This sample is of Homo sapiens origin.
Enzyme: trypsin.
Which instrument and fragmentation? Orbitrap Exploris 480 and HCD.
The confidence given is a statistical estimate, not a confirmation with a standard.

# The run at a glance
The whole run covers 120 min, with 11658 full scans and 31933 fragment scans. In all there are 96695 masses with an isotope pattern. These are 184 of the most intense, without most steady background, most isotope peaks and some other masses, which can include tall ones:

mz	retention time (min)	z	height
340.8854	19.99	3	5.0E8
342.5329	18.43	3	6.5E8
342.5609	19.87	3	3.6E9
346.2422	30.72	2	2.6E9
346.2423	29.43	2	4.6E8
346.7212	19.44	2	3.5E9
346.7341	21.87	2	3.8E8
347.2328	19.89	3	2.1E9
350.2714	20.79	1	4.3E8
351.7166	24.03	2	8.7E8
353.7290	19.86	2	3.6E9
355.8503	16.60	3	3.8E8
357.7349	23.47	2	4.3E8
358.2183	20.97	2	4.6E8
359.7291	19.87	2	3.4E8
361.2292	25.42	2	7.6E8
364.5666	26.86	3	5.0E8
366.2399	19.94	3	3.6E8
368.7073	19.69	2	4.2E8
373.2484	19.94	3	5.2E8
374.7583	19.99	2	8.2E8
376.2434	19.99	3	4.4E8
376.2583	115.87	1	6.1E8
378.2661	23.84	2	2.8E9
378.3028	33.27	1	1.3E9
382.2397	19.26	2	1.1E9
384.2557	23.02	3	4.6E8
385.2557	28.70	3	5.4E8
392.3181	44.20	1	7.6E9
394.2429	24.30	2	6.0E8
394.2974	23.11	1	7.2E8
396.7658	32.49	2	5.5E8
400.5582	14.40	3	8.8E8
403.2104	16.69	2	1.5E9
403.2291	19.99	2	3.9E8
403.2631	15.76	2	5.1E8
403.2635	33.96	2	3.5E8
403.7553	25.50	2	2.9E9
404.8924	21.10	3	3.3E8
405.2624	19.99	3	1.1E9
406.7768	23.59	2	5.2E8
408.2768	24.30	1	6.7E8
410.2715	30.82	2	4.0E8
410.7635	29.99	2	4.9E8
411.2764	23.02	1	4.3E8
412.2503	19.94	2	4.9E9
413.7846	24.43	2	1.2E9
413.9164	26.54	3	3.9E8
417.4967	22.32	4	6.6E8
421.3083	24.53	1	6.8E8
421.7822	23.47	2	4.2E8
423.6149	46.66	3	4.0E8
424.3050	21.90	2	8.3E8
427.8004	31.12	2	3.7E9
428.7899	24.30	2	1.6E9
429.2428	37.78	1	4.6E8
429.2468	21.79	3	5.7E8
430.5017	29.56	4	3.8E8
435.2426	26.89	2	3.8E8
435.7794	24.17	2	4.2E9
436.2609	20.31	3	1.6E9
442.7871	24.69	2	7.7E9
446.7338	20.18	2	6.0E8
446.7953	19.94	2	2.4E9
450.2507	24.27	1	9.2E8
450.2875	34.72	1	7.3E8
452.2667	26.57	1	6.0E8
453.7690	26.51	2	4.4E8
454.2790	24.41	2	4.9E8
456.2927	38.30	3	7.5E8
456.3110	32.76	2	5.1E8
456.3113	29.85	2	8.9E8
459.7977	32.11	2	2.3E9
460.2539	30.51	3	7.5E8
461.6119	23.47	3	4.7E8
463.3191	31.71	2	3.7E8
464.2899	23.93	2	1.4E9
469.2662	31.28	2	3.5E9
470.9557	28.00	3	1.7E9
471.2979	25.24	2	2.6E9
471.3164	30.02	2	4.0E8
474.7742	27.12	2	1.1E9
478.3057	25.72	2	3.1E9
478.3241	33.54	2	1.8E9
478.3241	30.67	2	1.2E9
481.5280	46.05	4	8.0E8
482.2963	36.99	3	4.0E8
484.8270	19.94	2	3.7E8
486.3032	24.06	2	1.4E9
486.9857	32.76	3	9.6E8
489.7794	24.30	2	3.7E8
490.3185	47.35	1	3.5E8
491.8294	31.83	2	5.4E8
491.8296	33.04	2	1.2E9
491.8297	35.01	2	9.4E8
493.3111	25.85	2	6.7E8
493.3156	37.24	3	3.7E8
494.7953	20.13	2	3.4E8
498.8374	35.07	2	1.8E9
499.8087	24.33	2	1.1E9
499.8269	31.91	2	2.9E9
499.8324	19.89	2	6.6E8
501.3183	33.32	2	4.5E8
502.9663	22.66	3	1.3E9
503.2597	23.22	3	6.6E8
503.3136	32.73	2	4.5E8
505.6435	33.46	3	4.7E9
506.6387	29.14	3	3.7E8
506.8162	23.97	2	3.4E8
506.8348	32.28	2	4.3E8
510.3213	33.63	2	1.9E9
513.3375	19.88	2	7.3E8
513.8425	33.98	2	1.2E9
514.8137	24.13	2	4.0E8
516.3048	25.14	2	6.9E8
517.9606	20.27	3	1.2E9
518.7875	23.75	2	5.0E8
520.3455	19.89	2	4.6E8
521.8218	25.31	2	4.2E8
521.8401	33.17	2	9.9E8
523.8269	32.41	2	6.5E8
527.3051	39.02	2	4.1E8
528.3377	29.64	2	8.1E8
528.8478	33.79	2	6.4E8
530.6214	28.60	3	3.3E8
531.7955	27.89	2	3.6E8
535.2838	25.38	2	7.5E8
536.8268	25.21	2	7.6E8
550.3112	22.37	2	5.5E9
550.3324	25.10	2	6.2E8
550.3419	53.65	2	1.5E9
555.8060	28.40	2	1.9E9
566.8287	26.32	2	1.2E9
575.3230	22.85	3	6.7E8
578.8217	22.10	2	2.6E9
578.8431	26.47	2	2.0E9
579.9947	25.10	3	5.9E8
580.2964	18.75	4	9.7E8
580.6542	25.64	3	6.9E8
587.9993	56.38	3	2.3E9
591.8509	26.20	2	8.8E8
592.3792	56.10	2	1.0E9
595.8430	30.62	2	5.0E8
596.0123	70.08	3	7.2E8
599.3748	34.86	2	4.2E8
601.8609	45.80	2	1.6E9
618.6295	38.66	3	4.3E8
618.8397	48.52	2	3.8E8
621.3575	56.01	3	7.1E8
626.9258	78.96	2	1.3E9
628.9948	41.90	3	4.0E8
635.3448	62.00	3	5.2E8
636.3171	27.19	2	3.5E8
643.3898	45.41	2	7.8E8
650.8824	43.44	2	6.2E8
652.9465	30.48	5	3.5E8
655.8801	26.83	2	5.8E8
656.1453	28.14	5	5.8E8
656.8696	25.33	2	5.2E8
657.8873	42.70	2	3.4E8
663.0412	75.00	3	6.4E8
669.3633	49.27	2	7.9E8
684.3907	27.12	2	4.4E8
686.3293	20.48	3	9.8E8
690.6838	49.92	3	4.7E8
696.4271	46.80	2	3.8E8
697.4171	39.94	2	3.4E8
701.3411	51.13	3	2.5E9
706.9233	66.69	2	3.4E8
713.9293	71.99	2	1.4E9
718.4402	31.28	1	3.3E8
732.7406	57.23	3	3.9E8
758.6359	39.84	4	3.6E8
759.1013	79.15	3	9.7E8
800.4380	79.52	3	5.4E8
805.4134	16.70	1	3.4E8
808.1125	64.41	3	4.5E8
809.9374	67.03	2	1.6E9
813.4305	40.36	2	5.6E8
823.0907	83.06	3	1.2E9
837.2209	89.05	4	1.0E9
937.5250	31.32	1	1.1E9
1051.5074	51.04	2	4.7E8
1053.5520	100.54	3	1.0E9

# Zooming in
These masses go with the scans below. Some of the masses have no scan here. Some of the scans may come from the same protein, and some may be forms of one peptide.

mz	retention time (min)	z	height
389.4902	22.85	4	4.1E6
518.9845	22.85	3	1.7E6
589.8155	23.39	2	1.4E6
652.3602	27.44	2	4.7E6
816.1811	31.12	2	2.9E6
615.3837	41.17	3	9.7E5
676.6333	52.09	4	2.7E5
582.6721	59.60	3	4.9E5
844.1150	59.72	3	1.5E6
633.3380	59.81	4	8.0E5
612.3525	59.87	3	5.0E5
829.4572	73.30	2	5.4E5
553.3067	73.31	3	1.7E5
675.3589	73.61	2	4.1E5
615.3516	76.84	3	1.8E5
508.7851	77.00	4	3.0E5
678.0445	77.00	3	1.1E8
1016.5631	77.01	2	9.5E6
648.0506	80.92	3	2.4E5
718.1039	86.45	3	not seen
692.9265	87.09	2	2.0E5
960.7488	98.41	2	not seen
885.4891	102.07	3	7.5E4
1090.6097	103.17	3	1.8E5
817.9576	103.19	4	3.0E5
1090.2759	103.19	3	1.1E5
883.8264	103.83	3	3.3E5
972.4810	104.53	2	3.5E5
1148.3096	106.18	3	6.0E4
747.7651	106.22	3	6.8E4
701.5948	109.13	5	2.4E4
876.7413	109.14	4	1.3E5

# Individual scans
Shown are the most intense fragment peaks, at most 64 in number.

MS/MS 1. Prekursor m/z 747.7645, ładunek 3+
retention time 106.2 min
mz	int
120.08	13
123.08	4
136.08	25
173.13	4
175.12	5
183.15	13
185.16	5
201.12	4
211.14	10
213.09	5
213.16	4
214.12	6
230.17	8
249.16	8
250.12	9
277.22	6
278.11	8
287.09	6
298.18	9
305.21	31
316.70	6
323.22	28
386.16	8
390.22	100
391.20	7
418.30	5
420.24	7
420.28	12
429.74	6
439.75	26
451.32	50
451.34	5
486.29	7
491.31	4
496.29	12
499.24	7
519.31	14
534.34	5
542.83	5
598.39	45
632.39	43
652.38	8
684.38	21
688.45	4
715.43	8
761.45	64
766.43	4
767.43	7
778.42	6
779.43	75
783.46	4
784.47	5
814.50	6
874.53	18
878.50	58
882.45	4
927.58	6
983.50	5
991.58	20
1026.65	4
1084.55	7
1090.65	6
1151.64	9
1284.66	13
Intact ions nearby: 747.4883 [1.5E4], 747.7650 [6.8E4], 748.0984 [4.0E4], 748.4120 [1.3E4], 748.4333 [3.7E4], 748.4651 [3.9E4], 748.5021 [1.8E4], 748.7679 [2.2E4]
Ion assignments: [(120.08, "Imm-F"), (136.08, "Imm-Y"), (185.16, "internal-VL-CO"), (213.16, "internal-VL"), (214.12, "internal-VN"), (250.12, "internal-NY-CO"), (278.11, "internal-NY"), (305.21, "tag ion"), (391.20, "internal-NYI"), (420.24, "b1"), (451.32, "y1"), (491.31, "a2"), (519.31, "b2"), (598.39, "y2"), (632.39, "b3"), (715.43, "b4-CH4SO"), (761.45, "y3"), (779.43, "b4"), (814.50, "b5-CH4SO"), (874.53, "y4"), (878.50, "b5"), (927.58, "b6-CH4SO"), (991.58, "b6"), (1026.65, "b7-CH4SO"), (1090.65, "b7"), (1151.64, "y6")]
Best candidate: [+304.2071]-DVLM[+15.9949]VLVNYIYFK[+304.2071]
Match confidence: 99%
Other possibilities: none found
From: Kallistatin (SERPINA4, P29622)

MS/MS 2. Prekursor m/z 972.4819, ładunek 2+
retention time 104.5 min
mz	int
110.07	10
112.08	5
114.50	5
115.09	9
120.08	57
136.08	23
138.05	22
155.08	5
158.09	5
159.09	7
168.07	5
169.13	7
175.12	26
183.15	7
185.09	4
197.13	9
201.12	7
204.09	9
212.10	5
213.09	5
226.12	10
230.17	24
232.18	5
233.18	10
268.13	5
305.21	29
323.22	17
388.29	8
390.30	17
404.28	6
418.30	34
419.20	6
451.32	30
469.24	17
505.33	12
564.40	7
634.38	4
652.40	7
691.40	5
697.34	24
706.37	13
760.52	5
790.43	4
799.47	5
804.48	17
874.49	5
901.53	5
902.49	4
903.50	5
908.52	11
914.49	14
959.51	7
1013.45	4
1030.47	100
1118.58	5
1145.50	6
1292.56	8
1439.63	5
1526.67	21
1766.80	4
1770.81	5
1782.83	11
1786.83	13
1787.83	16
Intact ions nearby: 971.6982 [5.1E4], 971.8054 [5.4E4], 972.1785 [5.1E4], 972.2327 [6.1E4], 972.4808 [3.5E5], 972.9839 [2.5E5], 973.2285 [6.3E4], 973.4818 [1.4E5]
Ion assignments: [(120.08, "Imm-F"), (158.09, "y1-NH3"), (175.12, "y1"), (305.21, "tag ion"), (390.30, "a1"), (418.30, "b1"), (419.20, "y3-NH3"), (505.33, "b2"), (652.40, "b3"), (697.34, "y6"), (799.47, "b4"), (914.49, "b5"), (1013.45, "y9-NH3"), (1030.47, "y9"), (1118.58, "b7"), (1145.50, "y10"), (1292.56, "y11"), (1439.63, "y12"), (1526.67, "y13")]
Best candidate: [+304.2071]-ISFFDGFEGGFNFR
Match confidence: 99%
Other possibilities: none found
From: Laminin subunit alpha-4 (LAMA4, Q16363)

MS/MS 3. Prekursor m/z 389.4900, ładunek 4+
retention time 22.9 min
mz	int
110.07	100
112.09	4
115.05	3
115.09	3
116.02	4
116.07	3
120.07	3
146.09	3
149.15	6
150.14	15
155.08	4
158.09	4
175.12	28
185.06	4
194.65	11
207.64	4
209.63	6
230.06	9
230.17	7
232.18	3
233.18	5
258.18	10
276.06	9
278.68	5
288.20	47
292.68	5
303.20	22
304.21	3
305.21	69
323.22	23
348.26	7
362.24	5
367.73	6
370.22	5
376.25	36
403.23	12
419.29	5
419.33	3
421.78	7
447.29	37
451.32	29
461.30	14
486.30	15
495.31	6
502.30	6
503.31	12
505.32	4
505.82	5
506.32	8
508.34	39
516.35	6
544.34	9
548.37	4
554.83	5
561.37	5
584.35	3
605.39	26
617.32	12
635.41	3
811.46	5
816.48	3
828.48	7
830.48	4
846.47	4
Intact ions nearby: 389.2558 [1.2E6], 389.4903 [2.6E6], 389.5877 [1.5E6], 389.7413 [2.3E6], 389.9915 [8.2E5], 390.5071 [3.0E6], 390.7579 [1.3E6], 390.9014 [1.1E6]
Ion assignments: [(110.07, "Imm-H"), (112.09, "Imm-R-NH3"), (158.09, "y1-NH3"), (175.12, "y1"), (292.68, "b3²⁺"), (304.21, "y2²⁺"), (305.21, "tag ion"), (348.26, "a1"), (370.22, "y6³⁺"), (376.25, "b1"), (419.29, "a2"), (447.29, "b2"), (486.30, "y5²⁺"), (554.83, "y6²⁺"), (584.35, "b3"), (811.46, "b5")]
Best candidate: [+304.2071]-AAHNIHK[+304.2071]R
Match confidence: 95%
Other possibilities: none found
From: Bargin (BARGIN, Q6ZT62) (or a close relative)

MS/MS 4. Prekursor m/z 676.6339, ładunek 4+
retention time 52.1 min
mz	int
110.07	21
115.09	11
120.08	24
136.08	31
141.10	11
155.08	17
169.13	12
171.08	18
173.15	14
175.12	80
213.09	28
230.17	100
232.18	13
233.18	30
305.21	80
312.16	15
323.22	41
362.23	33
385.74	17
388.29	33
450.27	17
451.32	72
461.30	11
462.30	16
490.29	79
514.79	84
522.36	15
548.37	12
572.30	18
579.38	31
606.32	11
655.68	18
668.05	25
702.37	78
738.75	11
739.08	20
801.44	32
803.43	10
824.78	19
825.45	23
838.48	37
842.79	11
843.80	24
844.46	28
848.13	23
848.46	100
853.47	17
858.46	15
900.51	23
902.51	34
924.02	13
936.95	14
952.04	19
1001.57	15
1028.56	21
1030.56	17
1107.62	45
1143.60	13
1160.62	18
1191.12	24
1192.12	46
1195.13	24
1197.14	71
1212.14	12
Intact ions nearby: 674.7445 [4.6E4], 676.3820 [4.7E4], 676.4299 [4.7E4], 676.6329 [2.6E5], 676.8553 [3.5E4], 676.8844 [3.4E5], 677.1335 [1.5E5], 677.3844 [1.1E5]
Ion assignments: [(136.08, "Imm-Y"), (175.12, "y1"), (213.09, "internal-PD"), (305.21, "tag ion"), (312.16, "internal-PDV"), (362.23, "b1"), (385.74, "y3²⁺"), (450.27, "y4²⁺"), (462.30, "a2"), (490.29, "b2"), (514.79, "y5²⁺"), (572.30, "y6²⁺"), (668.05, "y11³⁺"), (702.37, "b4"), (738.75, "y13³⁺"), (739.08, "y13³⁺ 13C"), (801.44, "b5"), (838.48, "b10²⁺"), (843.80, "b14³⁺"), (844.46, "y8-NH3²⁺"), (900.51, "b6"), (902.51, "y9²⁺"), (952.04, "y10²⁺"), (1001.57, "y11²⁺"), (1028.56, "y5"), (1107.62, "y13²⁺"), (1143.60, "y6")]
Best candidate: [+304.2071]-GQPDVVVK[+304.2071]EDEEYK[+304.2071]R
Match confidence: 99%
Other possibilities: none found
From: Acetyl-CoA acetyltransferase, mitochondrial (ACAT1, P24752)

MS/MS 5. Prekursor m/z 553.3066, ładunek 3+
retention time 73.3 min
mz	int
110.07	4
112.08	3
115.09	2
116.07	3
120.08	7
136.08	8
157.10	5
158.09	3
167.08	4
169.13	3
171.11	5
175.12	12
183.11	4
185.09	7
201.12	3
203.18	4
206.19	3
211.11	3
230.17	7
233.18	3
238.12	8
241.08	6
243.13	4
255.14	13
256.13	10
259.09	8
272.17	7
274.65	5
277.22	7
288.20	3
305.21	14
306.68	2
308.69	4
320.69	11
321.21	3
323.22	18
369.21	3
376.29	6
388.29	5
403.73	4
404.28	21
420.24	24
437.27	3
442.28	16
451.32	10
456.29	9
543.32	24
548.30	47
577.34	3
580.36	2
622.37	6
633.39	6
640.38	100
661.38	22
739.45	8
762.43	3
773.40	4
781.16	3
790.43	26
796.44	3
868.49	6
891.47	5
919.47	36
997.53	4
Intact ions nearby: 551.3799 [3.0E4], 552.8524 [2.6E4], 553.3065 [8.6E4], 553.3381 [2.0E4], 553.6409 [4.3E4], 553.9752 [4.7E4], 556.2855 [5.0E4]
Ion assignments: [(157.10, "internal-PS-CO"), (158.09, "y1-NH3"), (167.08, "internal-PS-H2O"), (175.12, "y1"), (185.09, "internal-PS"), (238.12, "internal-PSA-H2O"), (241.08, "internal-EE-H2O"), (243.13, "internal-LE"), (255.14, "y2-NH3"), (256.13, "internal-PSA"), (259.09, "internal-EE"), (272.17, "y2"), (305.21, "tag ion"), (320.69, "y6²⁺"), (369.21, "internal-PSAL"), (420.24, "b1"), (456.29, "y4"), (543.32, "y5"), (548.30, "b2"), (622.37, "y6-H2O"), (633.39, "a3"), (640.38, "y6"), (661.38, "b3"), (739.45, "y7"), (762.43, "a4"), (773.40, "b4-NH3"), (790.43, "b4"), (868.49, "y8"), (891.47, "a5"), (919.47, "b5"), (997.53, "y9")]
Best candidate: [+304.2071]-N[+0.9840]QLEEVPSALPR
Match confidence: 98%
Other possibilities: none found
From: Prolargin (PRELP, P51888)

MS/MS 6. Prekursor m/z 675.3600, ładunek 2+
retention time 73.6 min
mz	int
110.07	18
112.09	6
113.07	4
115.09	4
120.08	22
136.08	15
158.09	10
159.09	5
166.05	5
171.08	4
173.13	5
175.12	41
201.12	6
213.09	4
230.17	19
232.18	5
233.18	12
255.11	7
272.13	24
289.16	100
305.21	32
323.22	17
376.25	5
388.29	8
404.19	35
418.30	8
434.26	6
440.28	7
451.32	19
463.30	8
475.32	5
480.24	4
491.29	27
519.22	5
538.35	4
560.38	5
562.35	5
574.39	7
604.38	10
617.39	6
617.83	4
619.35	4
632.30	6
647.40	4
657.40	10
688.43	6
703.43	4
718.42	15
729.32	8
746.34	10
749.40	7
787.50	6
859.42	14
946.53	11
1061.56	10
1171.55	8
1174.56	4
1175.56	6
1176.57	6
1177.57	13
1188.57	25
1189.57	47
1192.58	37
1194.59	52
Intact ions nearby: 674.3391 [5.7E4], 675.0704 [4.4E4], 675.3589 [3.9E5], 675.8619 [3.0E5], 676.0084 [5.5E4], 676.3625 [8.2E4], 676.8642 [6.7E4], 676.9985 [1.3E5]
Ion assignments: [(112.09, "Imm-R-NH3"), (158.09, "y1-NH3"), (159.09, "Imm-W"), (175.12, "y1"), (272.13, "y2-NH3"), (289.16, "y2"), (305.21, "tag ion"), (404.19, "y3"), (463.30, "a1"), (491.29, "b1"), (519.22, "y4"), (604.38, "b2"), (632.30, "y5"), (718.42, "b3"), (729.32, "y6-NH3"), (746.34, "y6"), (859.42, "y7"), (946.53, "b5"), (1061.56, "b6")]
Best candidate: [+304.2071]-WINLDN[+0.9840]NR
Match confidence: 99%
Other possibilities: none found
From: Prolargin (PRELP, P51888)

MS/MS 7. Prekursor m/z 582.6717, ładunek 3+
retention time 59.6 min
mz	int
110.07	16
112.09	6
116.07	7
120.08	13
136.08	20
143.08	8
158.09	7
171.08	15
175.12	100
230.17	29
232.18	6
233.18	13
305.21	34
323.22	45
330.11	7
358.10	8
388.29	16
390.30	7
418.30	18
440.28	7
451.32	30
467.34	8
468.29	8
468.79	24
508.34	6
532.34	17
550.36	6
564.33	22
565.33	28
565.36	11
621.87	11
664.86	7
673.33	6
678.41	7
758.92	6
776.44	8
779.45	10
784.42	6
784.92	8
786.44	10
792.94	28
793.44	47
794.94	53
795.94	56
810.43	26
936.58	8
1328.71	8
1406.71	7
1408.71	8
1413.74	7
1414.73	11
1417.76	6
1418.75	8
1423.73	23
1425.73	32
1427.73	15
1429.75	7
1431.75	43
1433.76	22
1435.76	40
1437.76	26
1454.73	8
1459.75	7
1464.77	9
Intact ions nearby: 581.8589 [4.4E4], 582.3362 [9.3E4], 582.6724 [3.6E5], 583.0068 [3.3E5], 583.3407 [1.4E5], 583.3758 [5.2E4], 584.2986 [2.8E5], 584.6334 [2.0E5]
Ion assignments: [(112.09, "Imm-R-NH3"), (136.08, "Imm-Y"), (158.09, "y1-NH3"), (175.12, "y1"), (305.21, "tag ion"), (390.30, "a1"), (418.30, "b1"), (468.79, "y5²⁺"), (532.34, "b2"), (621.87, "b5²⁺"), (664.86, "y8²⁺"), (678.41, "b6²⁺"), (810.43, "b4"), (936.58, "y5"), (1328.71, "y8")]
Best candidate: [+304.2071]-LNYN[+0.9840]K[+304.2071]LTDR
Match confidence: 98%
Other possibilities: none found
From: Prolargin (PRELP, P51888)

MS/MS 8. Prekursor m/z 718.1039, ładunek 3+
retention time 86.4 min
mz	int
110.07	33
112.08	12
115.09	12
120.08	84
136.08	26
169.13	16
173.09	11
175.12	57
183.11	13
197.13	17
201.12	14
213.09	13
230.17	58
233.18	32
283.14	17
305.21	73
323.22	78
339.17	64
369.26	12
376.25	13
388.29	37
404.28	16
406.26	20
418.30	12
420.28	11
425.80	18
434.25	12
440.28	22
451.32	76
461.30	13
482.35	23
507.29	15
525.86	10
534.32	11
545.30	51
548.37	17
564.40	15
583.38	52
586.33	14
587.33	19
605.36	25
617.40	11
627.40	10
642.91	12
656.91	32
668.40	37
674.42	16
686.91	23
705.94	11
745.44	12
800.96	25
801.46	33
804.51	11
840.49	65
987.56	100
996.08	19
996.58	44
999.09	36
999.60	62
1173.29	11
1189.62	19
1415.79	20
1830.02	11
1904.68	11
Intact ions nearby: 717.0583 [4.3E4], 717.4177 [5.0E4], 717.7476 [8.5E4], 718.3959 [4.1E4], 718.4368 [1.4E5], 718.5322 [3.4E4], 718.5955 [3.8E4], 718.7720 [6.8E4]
Ion assignments: [(120.08, "Imm-F"), (175.12, "y1"), (305.21, "tag ion"), (369.26, "b1²⁺"), (425.80, "b2²⁺"), (482.35, "b3²⁺"), (525.86, "b4²⁺"), (545.30, "y5"), (583.38, "b5²⁺"), (656.91, "b6²⁺"), (804.51, "b9²⁺"), (840.49, "y8"), (987.56, "y9"), (1189.62, "y11"), (1415.79, "y13")]
Best candidate: [+304.2071]-K[+304.2071]LLSDFPVVPTATR
Match confidence: 95%
Other possibilities: none found
From: Sushi, von Willebrand factor type A, EGF and pentraxin domain-containing protein 1 (SVEP1, Q4LDE5)

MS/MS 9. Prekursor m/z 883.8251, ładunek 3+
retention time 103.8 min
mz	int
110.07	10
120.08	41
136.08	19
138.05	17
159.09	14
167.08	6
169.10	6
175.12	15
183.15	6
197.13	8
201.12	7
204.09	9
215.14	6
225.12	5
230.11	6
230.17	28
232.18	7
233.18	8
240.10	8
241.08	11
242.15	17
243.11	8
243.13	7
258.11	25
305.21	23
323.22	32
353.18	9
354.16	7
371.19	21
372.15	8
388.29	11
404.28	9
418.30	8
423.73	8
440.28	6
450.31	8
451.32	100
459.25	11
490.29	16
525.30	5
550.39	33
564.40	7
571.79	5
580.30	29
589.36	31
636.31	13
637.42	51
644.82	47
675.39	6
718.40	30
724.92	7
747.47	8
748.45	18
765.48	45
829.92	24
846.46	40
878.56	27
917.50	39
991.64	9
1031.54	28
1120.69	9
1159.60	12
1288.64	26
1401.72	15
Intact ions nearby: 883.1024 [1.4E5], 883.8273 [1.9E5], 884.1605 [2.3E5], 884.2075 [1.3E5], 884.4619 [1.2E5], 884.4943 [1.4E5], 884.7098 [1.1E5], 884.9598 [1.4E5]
Ion assignments: [(215.14, "internal-EL-CO"), (225.12, "internal-EL-H2O"), (230.11, "internal-EQ-CO"), (240.10, "internal-EQ-H2O"), (242.15, "internal-LQ"), (243.11, "internal-NQ"), (243.13, "internal-EL"), (258.11, "internal-EQ"), (305.21, "tag ion"), (353.18, "internal-QEL-H2O"), (371.19, "internal-QEL"), (372.15, "internal-NQE"), (451.32, "y1"), (490.29, "b2"), (550.39, "y2"), (589.36, "b3"), (637.42, "y3"), (718.40, "b4"), (747.47, "y4-H2O"), (748.45, "y4-NH3"), (765.48, "y4"), (846.46, "b5"), (878.56, "y5"), (917.50, "b6"), (991.64, "y6"), (1031.54, "b7"), (1120.69, "y7"), (1159.60, "b8"), (1288.64, "b9"), (1401.72, "b10")]
Best candidate: [+304.2071]-GQVEQANQELQELIQSVK[+304.2071]
Match confidence: 99%
Other possibilities: none found
From: Laminin subunit beta-2 (LAMB2, P55268)

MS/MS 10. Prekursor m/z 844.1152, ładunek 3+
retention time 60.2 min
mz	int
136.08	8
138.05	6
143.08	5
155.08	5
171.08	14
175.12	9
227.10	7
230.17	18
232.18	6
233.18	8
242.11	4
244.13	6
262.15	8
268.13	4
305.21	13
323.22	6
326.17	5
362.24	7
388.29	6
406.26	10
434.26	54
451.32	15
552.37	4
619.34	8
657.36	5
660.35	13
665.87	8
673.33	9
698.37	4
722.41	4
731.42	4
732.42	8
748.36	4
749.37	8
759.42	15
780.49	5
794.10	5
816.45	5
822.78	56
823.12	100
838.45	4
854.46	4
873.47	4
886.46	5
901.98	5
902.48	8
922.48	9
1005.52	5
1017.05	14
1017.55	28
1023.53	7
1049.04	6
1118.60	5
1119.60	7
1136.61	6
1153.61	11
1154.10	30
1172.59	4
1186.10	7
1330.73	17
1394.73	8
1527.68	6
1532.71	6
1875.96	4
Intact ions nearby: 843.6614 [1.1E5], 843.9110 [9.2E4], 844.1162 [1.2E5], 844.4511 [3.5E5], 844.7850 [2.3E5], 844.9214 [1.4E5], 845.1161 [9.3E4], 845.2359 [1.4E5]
Ion assignments: [(136.08, "Imm-Y"), (305.21, "tag ion"), (326.17, "internal-PQ[+0.9840]V"), (406.26, "a1"), (434.26, "b1"), (451.32, "y1"), (552.37, "y2"), (660.35, "b3"), (731.42, "a4"), (759.42, "b4"), (822.78, "p-CH4SO³⁺"), (823.12, "p-CH4SO³⁺ 13C"), (854.46, "y12-CH4SO²⁺"), (886.46, "y12²⁺"), (922.48, "b5"), (1005.52, "b6-H2O"), (1017.05, "y15-CH4SO²⁺"), (1017.55, "y15-CH4SO²⁺ 13C"), (1023.53, "b6"), (1049.04, "y15²⁺"), (1118.60, "b7-H2O"), (1119.60, "b7-H2O 13C"), (1136.61, "b7"), (1330.73, "b9"), (1394.73, "y9")]
Best candidate: [+304.2071]-EPQ[+0.9840]VYTLPPSREEM[+15.9949]TK[+304.2071]
Match confidence: 85%
Other possibilities: [+304.2071]-EPQ[+0.9840]VYTLP[+15.9949]PSREEMTK[+304.2071] (5%); [+304.2071]-EPQ[+0.9840]VYTLPP[+15.9949]SREEMTK[+304.2071] (5%)
Too few site-determining ions to place the modification firmly.
From: Immunoglobulin heavy constant gamma 2 (IGHG2, P01859) (or a close relative)

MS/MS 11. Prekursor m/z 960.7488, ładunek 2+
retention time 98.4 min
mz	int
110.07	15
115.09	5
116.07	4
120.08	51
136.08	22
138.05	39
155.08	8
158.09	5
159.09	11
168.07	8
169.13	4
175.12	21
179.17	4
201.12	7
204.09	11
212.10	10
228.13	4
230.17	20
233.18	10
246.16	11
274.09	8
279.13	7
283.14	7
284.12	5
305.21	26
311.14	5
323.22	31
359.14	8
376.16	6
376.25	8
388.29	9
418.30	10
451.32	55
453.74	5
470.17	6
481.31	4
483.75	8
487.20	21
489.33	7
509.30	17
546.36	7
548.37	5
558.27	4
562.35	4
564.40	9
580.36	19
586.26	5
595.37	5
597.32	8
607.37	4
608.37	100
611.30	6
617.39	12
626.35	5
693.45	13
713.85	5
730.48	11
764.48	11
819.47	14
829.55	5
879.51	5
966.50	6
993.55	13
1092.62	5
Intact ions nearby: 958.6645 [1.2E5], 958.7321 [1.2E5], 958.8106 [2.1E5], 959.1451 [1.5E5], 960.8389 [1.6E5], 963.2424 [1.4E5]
Ion assignments: no assignments
Best candidate: unknown

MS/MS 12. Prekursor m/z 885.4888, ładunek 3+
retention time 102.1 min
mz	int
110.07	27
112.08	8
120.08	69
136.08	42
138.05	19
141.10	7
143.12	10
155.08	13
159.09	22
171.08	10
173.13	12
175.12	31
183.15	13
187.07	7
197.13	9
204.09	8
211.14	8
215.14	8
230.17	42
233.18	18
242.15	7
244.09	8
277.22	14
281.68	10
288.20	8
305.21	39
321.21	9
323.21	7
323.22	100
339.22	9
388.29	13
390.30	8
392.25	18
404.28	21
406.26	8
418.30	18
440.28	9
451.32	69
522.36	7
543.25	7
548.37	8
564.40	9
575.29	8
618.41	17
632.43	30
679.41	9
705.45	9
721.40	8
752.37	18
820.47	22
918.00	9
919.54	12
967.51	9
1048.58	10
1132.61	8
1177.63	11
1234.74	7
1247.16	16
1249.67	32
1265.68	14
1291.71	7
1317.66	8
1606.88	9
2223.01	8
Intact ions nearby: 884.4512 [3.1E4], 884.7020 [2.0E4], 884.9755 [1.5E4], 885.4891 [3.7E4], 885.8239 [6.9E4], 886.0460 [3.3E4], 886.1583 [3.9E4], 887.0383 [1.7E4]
Ion assignments: [(175.12, "y1"), (305.21, "tag ion"), (392.25, "b1"), (575.29, "y5"), (618.41, "b3"), (705.45, "b4"), (820.47, "b5"), (918.00, "y13²⁺"), (919.54, "b6"), (1048.58, "b7"), (1177.63, "b8"), (1265.68, "y8"), (1606.88, "y11")]
Best candidate: [+304.2071]-SLLSDVEELVEK[+304.2071]ENQASR
Match confidence: 90%
Other possibilities: none found
From: Laminin subunit alpha-4 (LAMA4, Q16363)

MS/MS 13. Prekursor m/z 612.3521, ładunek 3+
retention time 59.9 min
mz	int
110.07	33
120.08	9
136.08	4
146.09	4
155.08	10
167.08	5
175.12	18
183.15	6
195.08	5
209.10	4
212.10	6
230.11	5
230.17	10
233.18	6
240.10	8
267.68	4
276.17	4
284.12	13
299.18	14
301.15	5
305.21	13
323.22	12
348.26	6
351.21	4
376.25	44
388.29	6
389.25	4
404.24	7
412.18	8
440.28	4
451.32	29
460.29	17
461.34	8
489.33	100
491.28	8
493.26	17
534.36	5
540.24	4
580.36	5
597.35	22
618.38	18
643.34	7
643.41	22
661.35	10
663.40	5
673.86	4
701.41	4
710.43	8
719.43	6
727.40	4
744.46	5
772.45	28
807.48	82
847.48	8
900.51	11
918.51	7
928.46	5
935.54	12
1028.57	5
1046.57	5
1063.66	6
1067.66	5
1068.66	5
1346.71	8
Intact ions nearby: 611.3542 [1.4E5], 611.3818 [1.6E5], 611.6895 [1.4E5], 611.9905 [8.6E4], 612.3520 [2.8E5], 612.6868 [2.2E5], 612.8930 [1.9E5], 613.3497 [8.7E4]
Ion assignments: [(110.07, "Imm-H"), (155.08, "internal-PG"), (175.12, "y1"), (209.10, "internal-HA"), (276.17, "y2"), (284.12, "internal-PGE"), (299.18, "y5²⁺"), (305.21, "tag ion"), (348.26, "a1"), (376.25, "b1"), (389.25, "y3"), (404.24, "y7²⁺"), (412.18, "internal-PGEQ"), (460.29, "y4"), (461.34, "a2"), (489.33, "b2"), (540.24, "internal-PGEQQ"), (597.35, "y5"), (643.41, "b4"), (673.86, "y12²⁺"), (710.43, "y6"), (744.46, "a5"), (772.45, "b5"), (807.48, "y7"), (900.51, "b6"), (918.51, "y8-NH3"), (935.54, "y8"), (1028.57, "b7"), (1046.57, "y9-NH3"), (1346.71, "y12")]
Best candidate: [+304.2071]-ALPGEQQPLHALTR
Match confidence: 99%
Other possibilities: none found
From: Insulin-like growth factor-binding protein 1 (IGFBP1, P08833)

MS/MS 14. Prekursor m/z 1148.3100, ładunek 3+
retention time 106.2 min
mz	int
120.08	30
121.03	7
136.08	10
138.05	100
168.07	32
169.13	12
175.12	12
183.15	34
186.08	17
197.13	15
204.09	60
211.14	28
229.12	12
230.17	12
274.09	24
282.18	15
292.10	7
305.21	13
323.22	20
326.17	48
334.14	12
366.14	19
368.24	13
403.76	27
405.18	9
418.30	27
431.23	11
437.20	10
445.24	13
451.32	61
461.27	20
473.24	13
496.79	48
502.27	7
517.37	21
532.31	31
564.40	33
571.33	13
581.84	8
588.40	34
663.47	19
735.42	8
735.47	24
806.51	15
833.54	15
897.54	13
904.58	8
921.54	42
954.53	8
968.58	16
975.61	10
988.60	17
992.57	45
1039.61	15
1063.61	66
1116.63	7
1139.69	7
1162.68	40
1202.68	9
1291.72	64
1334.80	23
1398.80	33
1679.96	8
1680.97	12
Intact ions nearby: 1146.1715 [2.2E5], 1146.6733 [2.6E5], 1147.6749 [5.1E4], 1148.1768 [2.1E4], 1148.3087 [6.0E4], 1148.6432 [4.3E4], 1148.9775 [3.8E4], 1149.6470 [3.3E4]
Ion assignments: [(120.08, "Imm-F"), (136.08, "Imm-Y"), (169.13, "internal-PV-CO"), (183.15, "internal-PI-CO"), (197.13, "internal-PV"), (211.14, "internal-PI"), (229.12, "internal-VE"), (282.18, "internal-PIA"), (305.21, "tag ion"), (326.17, "internal-VEP"), (334.14, "internal-FAD"), (405.18, "internal-AFAD"), (418.30, "b1"), (431.23, "internal-APVY"), (451.32, "y1"), (473.24, "internal-PIDF"), (502.27, "internal-PVYAA"), (517.37, "b2"), (564.40, "y2"), (588.40, "b3"), (663.47, "y3"), (735.42, "y11²⁺"), (735.47, "b4"), (806.51, "b5"), (833.54, "y5-CH4SO"), (897.54, "y5"), (904.58, "y6-CH4SO"), (921.54, "b6"), (968.58, "y6"), (975.61, "y7-CH4SO"), (992.57, "b7"), (1039.61, "y7"), (1063.61, "b8"), (1162.68, "b9"), (1202.68, "y8"), (1291.72, "b10"), (1334.80, "y10-CH4SO"), (1398.80, "y10"), (1679.96, "y13"), (1680.97, "y13 13C")]
Best candidate: [+304.2071]-IVAFADAAVEPIDFPIAPVYAASM[+15.9949]VLK[+304.2071]
Match confidence: 99%
Other possibilities: none found
From: Acetyl-CoA acetyltransferase, mitochondrial (ACAT1, P24752)

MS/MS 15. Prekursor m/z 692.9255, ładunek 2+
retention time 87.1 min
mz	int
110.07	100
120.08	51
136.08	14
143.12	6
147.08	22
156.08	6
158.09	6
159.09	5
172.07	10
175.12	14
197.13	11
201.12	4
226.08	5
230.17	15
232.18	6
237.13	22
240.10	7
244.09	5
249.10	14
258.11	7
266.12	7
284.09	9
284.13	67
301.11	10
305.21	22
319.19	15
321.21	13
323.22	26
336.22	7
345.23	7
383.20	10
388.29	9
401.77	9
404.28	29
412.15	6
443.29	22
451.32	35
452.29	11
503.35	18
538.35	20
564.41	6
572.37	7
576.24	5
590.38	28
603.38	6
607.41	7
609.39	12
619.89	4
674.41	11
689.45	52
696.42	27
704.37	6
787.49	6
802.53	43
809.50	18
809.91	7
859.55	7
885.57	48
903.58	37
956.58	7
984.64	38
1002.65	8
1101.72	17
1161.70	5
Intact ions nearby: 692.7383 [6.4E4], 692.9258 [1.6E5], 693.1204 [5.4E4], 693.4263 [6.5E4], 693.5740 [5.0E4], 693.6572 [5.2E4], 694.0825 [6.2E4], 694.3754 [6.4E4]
Ion assignments: [(110.07, "Imm-H"), (147.08, "y1"), (201.12, "internal-TV"), (237.13, "internal-VH"), (266.12, "y2-H2O"), (284.13, "y2"), (305.21, "tag ion"), (383.20, "y3"), (404.28, "b1"), (503.35, "b2"), (572.37, "b3-H2O"), (590.38, "b3"), (619.89, "b9²⁺"), (689.45, "b4"), (802.53, "b5"), (885.57, "b6-H2O"), (903.58, "b6"), (984.64, "b7-H2O"), (1002.65, "b7"), (1101.72, "b8")]
Best candidate: [+304.2071]-VVSVLTVVHQ
Match confidence: 99%
Other possibilities: none found
From: Immunoglobulin heavy constant gamma 2 (IGHG2, P01859)

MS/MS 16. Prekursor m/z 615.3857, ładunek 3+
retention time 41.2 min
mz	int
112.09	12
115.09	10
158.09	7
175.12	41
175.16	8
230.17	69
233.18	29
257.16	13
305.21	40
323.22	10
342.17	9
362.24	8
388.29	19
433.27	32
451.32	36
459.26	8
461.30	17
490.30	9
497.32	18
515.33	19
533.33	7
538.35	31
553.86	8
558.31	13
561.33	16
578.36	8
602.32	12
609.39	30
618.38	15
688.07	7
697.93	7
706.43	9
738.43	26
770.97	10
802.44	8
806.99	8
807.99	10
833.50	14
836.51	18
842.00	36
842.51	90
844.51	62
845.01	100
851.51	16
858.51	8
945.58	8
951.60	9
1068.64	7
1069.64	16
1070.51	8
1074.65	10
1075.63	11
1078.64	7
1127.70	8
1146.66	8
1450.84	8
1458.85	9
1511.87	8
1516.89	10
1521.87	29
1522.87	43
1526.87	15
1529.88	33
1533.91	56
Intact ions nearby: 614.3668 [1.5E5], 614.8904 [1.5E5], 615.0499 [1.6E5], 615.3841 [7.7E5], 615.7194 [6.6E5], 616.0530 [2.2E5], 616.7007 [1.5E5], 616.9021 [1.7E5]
Ion assignments: [(305.21, "tag ion"), (433.27, "b1"), (451.32, "y1"), (497.32, "b3²⁺"), (533.33, "a2"), (538.35, "y2"), (553.86, "b4²⁺"), (561.33, "b2"), (609.39, "y3"), (618.38, "b5²⁺"), (697.93, "y7-NH3²⁺"), (738.43, "y4"), (833.50, "y5-H2O"), (851.51, "y5")]
Best candidate: [+304.2071]-QQK[+304.2071]LEASK[+304.2071]
Match confidence: 99%
Other possibilities: none found
From: Kallistatin (SERPINA4, P29622)

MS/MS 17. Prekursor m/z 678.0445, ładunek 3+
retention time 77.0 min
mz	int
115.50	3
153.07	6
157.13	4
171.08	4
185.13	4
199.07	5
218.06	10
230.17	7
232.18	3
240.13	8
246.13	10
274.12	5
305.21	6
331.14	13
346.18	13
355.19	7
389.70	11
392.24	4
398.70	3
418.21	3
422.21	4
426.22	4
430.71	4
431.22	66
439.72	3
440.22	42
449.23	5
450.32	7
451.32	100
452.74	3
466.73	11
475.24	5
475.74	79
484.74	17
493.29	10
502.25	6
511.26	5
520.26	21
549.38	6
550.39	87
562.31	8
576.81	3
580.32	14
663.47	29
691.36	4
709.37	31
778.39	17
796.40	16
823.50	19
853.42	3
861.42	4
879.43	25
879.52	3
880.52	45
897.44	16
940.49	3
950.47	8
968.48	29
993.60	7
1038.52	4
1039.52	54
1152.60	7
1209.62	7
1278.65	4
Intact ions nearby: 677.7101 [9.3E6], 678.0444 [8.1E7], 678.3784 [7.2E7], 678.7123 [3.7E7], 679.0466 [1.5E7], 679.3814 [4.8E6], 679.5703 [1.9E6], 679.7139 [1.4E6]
Ion assignments: [(157.13, "internal-AL-CO"), (185.13, "internal-AL"), (218.06, "internal-GC[+57.0215]"), (246.13, "internal-C[+57.0215]L-CO"), (274.12, "internal-C[+57.0215]L"), (305.21, "tag ion"), (331.14, "internal-LGC[+57.0215]"), (392.24, "b1"), (451.32, "y1"), (493.29, "b2"), (550.39, "y2"), (562.31, "b3-H2O"), (580.32, "b3"), (663.47, "y3"), (691.36, "b4-H2O"), (709.37, "b4"), (778.39, "b5-H2O"), (796.40, "b5"), (823.50, "y4"), (879.43, "b6-H2O"), (880.52, "y5"), (897.44, "b6"), (940.49, "a7"), (950.47, "b7-H2O"), (968.48, "b7"), (993.60, "y6"), (1039.52, "b8"), (1152.60, "b9"), (1209.62, "b10")]
Best candidate: [+304.2071]-STSESTAALGC[+57.0215]LVK[+304.2071]
Match confidence: 99%
Other possibilities: none found
From: Immunoglobulin heavy constant gamma 2 (IGHG2, P01859) (or a close relative)

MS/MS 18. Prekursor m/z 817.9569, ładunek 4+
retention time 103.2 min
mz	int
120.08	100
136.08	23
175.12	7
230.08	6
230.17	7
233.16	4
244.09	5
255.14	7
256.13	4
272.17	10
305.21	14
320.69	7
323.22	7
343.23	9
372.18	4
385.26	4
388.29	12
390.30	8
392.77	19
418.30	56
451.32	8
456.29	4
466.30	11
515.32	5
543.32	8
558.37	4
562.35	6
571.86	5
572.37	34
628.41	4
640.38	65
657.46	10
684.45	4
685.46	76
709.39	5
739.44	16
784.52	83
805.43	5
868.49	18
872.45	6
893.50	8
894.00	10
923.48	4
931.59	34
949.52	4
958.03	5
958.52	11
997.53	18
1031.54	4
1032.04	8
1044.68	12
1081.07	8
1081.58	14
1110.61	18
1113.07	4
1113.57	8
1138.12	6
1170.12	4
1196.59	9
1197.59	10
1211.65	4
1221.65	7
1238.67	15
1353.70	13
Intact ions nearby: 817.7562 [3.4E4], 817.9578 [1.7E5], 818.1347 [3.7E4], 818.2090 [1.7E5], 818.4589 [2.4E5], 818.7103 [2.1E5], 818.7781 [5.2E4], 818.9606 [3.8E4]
Compared with scan 5, this peptide measures about 1610.90 Da heavier. Shared peaks include scan 5's y2, y4, y5, y6, y6²⁺, y7, y8 and y9.
Ion assignments: [(120.08, "Imm-F"), (136.08, "Imm-Y"), (175.12, "y1"), (244.09, "internal-N[+0.9840]Q"), (255.14, "y2-NH3"), (256.13, "internal-PSA"), (272.17, "y2"), (305.21, "tag ion"), (320.69, "y6²⁺"), (372.18, "internal-LEE"), (385.26, "y3"), (390.30, "a1"), (418.30, "b1"), (456.29, "y4"), (543.32, "y5"), (562.35, "internal-EK[+304.2071]"), (572.37, "b3"), (640.38, "y6"), (657.46, "a4"), (685.46, "b4"), (709.39, "internal-M[+15.9949]EK[+304.2071]"), (739.44, "y7"), (784.52, "b5"), (805.43, "internal-EK[+304.2071]N[+0.9840]Q"), (868.49, "y8"), (872.45, "internal-YM[+15.9949]EK[+304.2071]"), (893.50, "y13²⁺"), (894.00, "y13²⁺ 13C"), (931.59, "b6"), (949.52, "y14-NH3²⁺"), (958.03, "y14²⁺"), (958.52, "y14²⁺ 13C"), (997.53, "y9"), (1031.54, "y15²⁺"), (1032.04, "y15²⁺ 13C"), (1044.68, "b7"), (1081.07, "y16-CH4SO²⁺"), (1081.58, "y16-CH4SO²⁺ 13C"), (1110.61, "y10"), (1113.07, "y16²⁺"), (1113.57, "y16²⁺ 13C"), (1221.65, "y11-NH3"), (1238.67, "y11"), (1353.70, "y12")]
Best candidate: [+304.2071]-LPGLVFLYM[+15.9949]EK[+304.2071]N[+0.9840]QLEEVPSALPR
Match confidence: 98%
Other possibilities: none found
From: Prolargin (PRELP, P51888)

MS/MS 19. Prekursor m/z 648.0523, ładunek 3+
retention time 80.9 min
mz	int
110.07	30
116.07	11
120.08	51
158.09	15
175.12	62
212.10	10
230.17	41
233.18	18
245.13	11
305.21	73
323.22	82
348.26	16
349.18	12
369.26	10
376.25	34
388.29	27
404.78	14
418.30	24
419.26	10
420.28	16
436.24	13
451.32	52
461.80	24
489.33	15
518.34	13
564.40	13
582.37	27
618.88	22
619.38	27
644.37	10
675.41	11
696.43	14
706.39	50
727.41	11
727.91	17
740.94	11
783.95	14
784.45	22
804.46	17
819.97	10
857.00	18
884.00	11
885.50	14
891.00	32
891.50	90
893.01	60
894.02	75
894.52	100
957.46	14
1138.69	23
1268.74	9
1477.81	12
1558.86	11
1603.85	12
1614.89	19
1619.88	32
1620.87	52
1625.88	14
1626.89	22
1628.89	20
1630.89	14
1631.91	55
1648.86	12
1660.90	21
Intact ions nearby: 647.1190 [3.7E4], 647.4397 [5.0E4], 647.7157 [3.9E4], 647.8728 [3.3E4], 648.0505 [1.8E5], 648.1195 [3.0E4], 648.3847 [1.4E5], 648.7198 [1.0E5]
Ion assignments: [(120.08, "Imm-F"), (158.09, "y1-NH3"), (175.12, "y1"), (245.13, "y2-NH3"), (305.21, "tag ion"), (348.26, "a1"), (349.18, "y3"), (376.25, "b1"), (489.33, "b2"), (618.88, "b5²⁺"), (619.38, "b5²⁺ 13C"), (675.41, "b3"), (706.39, "y6"), (727.41, "y9²⁺"), (727.91, "y9²⁺ 13C"), (740.94, "b7²⁺"), (783.95, "y10²⁺"), (784.45, "y10²⁺ 13C"), (804.46, "b4"), (1138.69, "y7")]
Best candidate: [+304.2071]-ALWEK[+304.2071]PFISSR
Match confidence: 99%
Other possibilities: none found
From: Kallistatin (SERPINA4, P29622)

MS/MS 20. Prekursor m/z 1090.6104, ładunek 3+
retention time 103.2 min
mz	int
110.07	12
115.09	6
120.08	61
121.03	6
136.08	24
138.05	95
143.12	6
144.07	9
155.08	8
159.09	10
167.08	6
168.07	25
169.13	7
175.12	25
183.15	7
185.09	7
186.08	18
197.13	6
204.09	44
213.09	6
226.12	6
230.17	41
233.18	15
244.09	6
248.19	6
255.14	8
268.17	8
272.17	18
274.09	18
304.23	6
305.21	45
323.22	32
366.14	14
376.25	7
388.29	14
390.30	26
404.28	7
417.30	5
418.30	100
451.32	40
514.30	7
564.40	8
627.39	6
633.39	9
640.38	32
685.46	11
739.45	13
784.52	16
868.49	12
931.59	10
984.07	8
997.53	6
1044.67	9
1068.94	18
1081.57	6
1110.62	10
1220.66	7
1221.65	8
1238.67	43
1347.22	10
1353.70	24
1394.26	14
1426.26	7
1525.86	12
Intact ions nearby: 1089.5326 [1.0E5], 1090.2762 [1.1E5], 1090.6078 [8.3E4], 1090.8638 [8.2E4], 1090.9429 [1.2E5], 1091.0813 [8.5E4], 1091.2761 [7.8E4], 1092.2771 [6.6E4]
Ion assignments: [(120.08, "Imm-F"), (136.08, "Imm-Y"), (155.08, "internal-PG"), (167.08, "internal-PS-H2O"), (169.13, "internal-VP-CO"), (175.12, "y1"), (185.09, "internal-PS"), (197.13, "internal-VP"), (244.09, "internal-N[+0.9840]Q"), (255.14, "y2-NH3"), (268.17, "internal-PGL"), (272.17, "y2"), (305.21, "tag ion"), (390.30, "a1"), (418.30, "b1"), (514.30, "internal-PGLVF"), (627.39, "internal-PGLVFL"), (640.38, "y6"), (685.46, "b4"), (739.45, "y7"), (784.52, "b5"), (868.49, "y8"), (931.59, "b6"), (997.53, "y9"), (1044.67, "b7"), (1068.94, "p-CH4SO³⁺"), (1110.62, "y10"), (1220.66, "y11-H2O"), (1221.65, "y11-NH3"), (1238.67, "y11"), (1353.70, "y12"), (1394.26, "y22-CH4SO²⁺"), (1426.26, "y22²⁺")]
Best candidate: [+304.2071]-LPGLVFLYM[+15.9949]EK[+304.2071]N[+0.9840]QLEEVPSALPR selected as M+1
Match confidence: 90%
Other possibilities: none found
From: Prolargin (PRELP, P51888)

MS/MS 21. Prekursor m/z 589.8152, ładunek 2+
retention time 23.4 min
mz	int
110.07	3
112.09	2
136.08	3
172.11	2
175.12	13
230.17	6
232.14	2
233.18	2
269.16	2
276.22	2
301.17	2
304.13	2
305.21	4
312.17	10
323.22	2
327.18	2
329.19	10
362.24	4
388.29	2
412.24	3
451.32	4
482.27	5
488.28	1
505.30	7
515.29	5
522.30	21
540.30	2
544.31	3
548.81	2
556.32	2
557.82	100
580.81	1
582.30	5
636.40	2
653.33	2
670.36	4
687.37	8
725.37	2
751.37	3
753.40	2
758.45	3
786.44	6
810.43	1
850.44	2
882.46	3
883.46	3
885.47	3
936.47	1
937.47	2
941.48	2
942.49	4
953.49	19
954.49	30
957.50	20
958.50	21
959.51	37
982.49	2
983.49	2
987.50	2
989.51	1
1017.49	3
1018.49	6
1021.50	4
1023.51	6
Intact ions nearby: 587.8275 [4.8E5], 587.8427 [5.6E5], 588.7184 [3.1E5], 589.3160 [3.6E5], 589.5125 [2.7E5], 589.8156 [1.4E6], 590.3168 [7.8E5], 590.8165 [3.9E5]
Ion assignments: [(112.09, "Imm-R-NH3"), (175.12, "y1"), (232.14, "y2"), (305.21, "tag ion"), (312.17, "y3-NH3"), (329.19, "y3"), (362.24, "b1"), (556.32, "y5"), (557.82, "p-CH4SO²⁺"), (580.81, "p-H2O²⁺"), (653.33, "y6-NH3"), (670.36, "y6"), (687.37, "b4-CH4SO"), (751.37, "b4"), (753.40, "y7-CH4SO"), (786.44, "b5-CH4SO"), (850.44, "b5")]
Best candidate: [+304.2071]-GM[+15.9949]NQVPGR
Match confidence: 90%
Other possibilities: none found
From: WD repeat-containing protein 91 (WDR91, A4D1P6)

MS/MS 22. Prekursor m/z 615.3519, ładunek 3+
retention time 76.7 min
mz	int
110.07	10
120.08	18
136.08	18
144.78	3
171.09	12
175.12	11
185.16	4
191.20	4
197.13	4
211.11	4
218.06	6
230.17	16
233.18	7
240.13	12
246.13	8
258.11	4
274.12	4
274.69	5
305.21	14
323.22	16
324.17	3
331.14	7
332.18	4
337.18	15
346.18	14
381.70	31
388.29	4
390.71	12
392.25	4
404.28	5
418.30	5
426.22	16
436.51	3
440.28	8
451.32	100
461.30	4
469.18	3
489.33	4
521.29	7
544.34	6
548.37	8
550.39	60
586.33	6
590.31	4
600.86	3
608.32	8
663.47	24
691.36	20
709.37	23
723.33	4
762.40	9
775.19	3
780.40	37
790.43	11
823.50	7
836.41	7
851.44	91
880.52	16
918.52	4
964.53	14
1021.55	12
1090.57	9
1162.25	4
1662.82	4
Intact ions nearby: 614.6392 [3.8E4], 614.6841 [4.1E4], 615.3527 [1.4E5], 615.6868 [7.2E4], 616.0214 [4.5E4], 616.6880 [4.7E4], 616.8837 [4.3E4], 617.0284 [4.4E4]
Against scan 17, this peptide measures about 188.08 Da lighter. Shared peaks include scan 17's b1, y1, y2, y3, y4 and y5. Shifted by that mass: scan 17's b4 to 521.29 (b2 here), b5 to 608.32 (b3 here), b6 to 709.37 (b4 here), b7 to 780.40 (b5 here), b8 to 851.44 (b6 here).
Ion assignments: [(218.06, "internal-GC[+57.0215]"), (246.13, "internal-C[+57.0215]L-CO"), (274.12, "internal-C[+57.0215]L"), (305.21, "tag ion"), (331.14, "internal-LGC[+57.0215]"), (392.25, "b1"), (451.32, "y1"), (521.29, "b2"), (550.39, "y2"), (590.31, "b3-H2O"), (608.32, "b3"), (663.47, "y3"), (691.36, "b4-H2O"), (709.37, "b4"), (762.40, "b5-H2O"), (780.40, "b5"), (823.50, "y4"), (851.44, "b6"), (880.52, "y5"), (964.53, "b7"), (1021.55, "b8")]
Best candidate: [+304.2071]-SESTAALGC[+57.0215]LVK[+304.2071]
Match confidence: 99%
Other possibilities: none found
From: Immunoglobulin heavy constant gamma 2 (IGHG2, P01859) (or a close relative)

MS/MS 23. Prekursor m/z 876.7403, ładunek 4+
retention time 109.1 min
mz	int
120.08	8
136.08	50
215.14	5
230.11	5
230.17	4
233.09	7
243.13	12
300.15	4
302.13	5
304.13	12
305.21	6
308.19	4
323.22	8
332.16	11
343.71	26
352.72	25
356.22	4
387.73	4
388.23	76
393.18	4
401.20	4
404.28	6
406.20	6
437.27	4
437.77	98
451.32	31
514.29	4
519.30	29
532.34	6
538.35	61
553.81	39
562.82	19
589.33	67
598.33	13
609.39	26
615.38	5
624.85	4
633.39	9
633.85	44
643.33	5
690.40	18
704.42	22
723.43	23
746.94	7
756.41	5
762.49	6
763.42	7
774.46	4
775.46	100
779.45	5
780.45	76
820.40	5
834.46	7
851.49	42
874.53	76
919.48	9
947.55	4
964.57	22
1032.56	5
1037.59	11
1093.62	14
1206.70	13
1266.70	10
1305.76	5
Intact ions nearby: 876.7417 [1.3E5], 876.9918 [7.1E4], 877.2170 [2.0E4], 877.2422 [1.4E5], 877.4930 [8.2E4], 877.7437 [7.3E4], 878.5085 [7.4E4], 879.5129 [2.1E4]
Ion assignments: [(136.08, "Imm-Y"), (215.14, "internal-LT"), (230.11, "internal-GAT"), (243.13, "internal-LE"), (300.15, "internal-AEV"), (302.13, "internal-TAE"), (305.21, "tag ion"), (356.22, "internal-ILE"), (393.18, "internal-YSAA"), (401.20, "internal-TAEV"), (404.28, "b1"), (406.20, "internal-LEY"), (451.32, "y1"), (532.34, "b3"), (538.35, "y2"), (609.39, "y3"), (615.38, "b4-H2O"), (633.39, "b4"), (704.42, "b5"), (723.43, "y4"), (763.42, "y5-NH3"), (775.46, "b6"), (780.45, "y5"), (834.46, "y6-NH3"), (851.49, "y6"), (874.53, "b7"), (947.55, "y7-NH3"), (964.57, "y7"), (1037.59, "b8"), (1093.62, "y8"), (1206.70, "y9"), (1266.70, "b11"), (1305.76, "y10")]
Best candidate: [+304.2071]-VGATAAVYSAAILEYLTAEVLELAGNASK[+304.2071]
Match confidence: 99%
Other possibilities: none found
From: Histone H2A.Z (H2AZ1, P0C0S5) (or a close relative)

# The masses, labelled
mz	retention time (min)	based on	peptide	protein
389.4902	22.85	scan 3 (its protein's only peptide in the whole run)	[+304.2071]-AAHNIHK[+304.2071]R	BARGIN (or a close relative) (rests on one peptide)
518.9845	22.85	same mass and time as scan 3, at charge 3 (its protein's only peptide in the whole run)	[+304.2071]-AAHNIHK[+304.2071]R	BARGIN (or a close relative) (rests on one peptide)
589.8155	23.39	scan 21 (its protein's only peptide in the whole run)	[+304.2071]-GM[+15.9949]NQVPGR	WDR91 (rests on one peptide)
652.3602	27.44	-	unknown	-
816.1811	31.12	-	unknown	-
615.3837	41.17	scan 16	[+304.2071]-QQK[+304.2071]LEASK[+304.2071]	SERPINA4
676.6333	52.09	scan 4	[+304.2071]-GQPDVVVK[+304.2071]EDEEYK[+304.2071]R	ACAT1
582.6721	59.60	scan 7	[+304.2071]-LNYN[+0.9840]K[+304.2071]LTDR	PRELP
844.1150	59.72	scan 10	[+304.2071]-EPQ[+0.9840]VYTLPPSREEM[+15.9949]TK[+304.2071] (site uncertain)	IGHG2 (or a close relative)
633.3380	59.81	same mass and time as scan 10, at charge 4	[+304.2071]-EPQ[+0.9840]VYTLPPSREEM[+15.9949]TK[+304.2071] (site uncertain)	IGHG2 (or a close relative)
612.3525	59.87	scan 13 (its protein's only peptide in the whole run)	[+304.2071]-ALPGEQQPLHALTR	IGFBP1 (rests on one peptide)
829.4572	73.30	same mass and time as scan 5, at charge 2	[+304.2071]-N[+0.9840]QLEEVPSALPR	PRELP
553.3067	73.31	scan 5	[+304.2071]-N[+0.9840]QLEEVPSALPR	PRELP
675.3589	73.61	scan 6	[+304.2071]-WINLDN[+0.9840]NR	PRELP
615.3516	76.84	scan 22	[+304.2071]-SESTAALGC[+57.0215]LVK[+304.2071]	IGHG2 (or a close relative)
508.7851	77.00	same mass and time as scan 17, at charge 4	[+304.2071]-STSESTAALGC[+57.0215]LVK[+304.2071]	IGHG2 (or a close relative)
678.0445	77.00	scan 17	[+304.2071]-STSESTAALGC[+57.0215]LVK[+304.2071]	IGHG2 (or a close relative)
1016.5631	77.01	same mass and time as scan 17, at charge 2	[+304.2071]-STSESTAALGC[+57.0215]LVK[+304.2071]	IGHG2 (or a close relative)
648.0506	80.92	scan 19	[+304.2071]-ALWEK[+304.2071]PFISSR	SERPINA4
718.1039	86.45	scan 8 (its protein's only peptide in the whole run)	[+304.2071]-K[+304.2071]LLSDFPVVPTATR	SVEP1 (rests on one peptide)
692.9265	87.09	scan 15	[+304.2071]-VVSVLTVVHQ	IGHG2
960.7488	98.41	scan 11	unknown	-
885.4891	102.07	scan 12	[+304.2071]-SLLSDVEELVEK[+304.2071]ENQASR	LAMA4
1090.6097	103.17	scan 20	[+304.2071]-LPGLVFLYM[+15.9949]EK[+304.2071]N[+0.9840]QLEEVPSALPR selected as M+1	PRELP
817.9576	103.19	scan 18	[+304.2071]-LPGLVFLYM[+15.9949]EK[+304.2071]N[+0.9840]QLEEVPSALPR	PRELP
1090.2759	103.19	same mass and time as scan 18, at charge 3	[+304.2071]-LPGLVFLYM[+15.9949]EK[+304.2071]N[+0.9840]QLEEVPSALPR	PRELP
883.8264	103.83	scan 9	[+304.2071]-GQVEQANQELQELIQSVK[+304.2071]	LAMB2
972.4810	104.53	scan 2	[+304.2071]-ISFFDGFEGGFNFR	LAMA4
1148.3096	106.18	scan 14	[+304.2071]-IVAFADAAVEPIDFPIAPVYAASM[+15.9949]VLK[+304.2071]	ACAT1
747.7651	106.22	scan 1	[+304.2071]-DVLM[+15.9949]VLVNYIYFK[+304.2071]	SERPINA4
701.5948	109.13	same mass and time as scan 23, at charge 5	[+304.2071]-VGATAAVYSAAILEYLTAEVLELAGNASK[+304.2071]	H2AZ1 (or a close relative)
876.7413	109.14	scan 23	[+304.2071]-VGATAAVYSAAILEYLTAEVLELAGNASK[+304.2071]	H2AZ1 (or a close relative)

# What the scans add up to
- Scans 1, 16 and 19: 3 peptides of Kallistatin (SERPINA4, P29622). These scans cover residues 204-227 and 354-361 of its 427 residues.
- Scans 2 and 12: 2 peptides of Laminin subunit alpha-4 (LAMA4, Q16363). These scans cover residues 348-365 and 1251-1264 of its 1823 residues.
- Scans 4 and 14: 2 peptides of Acetyl-CoA acetyltransferase, mitochondrial (ACAT1, P24752). These scans cover residues 244-258 and 312-338 of its 427 residues.
- Scans 5, 6, 7, 18 and 20: 4 peptides of Prolargin (PRELP, P51888). These scans cover residues 130-137, 149-171 and 273-281 of its 382 residues.
- Scans 10, 15, 17 and 22: 4 peptides of Immunoglobulin heavy constant gamma 2 (IGHG2, P01859). These scans cover residues 17-30, 181-190 and 224-239 of its 395 residues. 3 of the peptides could also come from a close relative.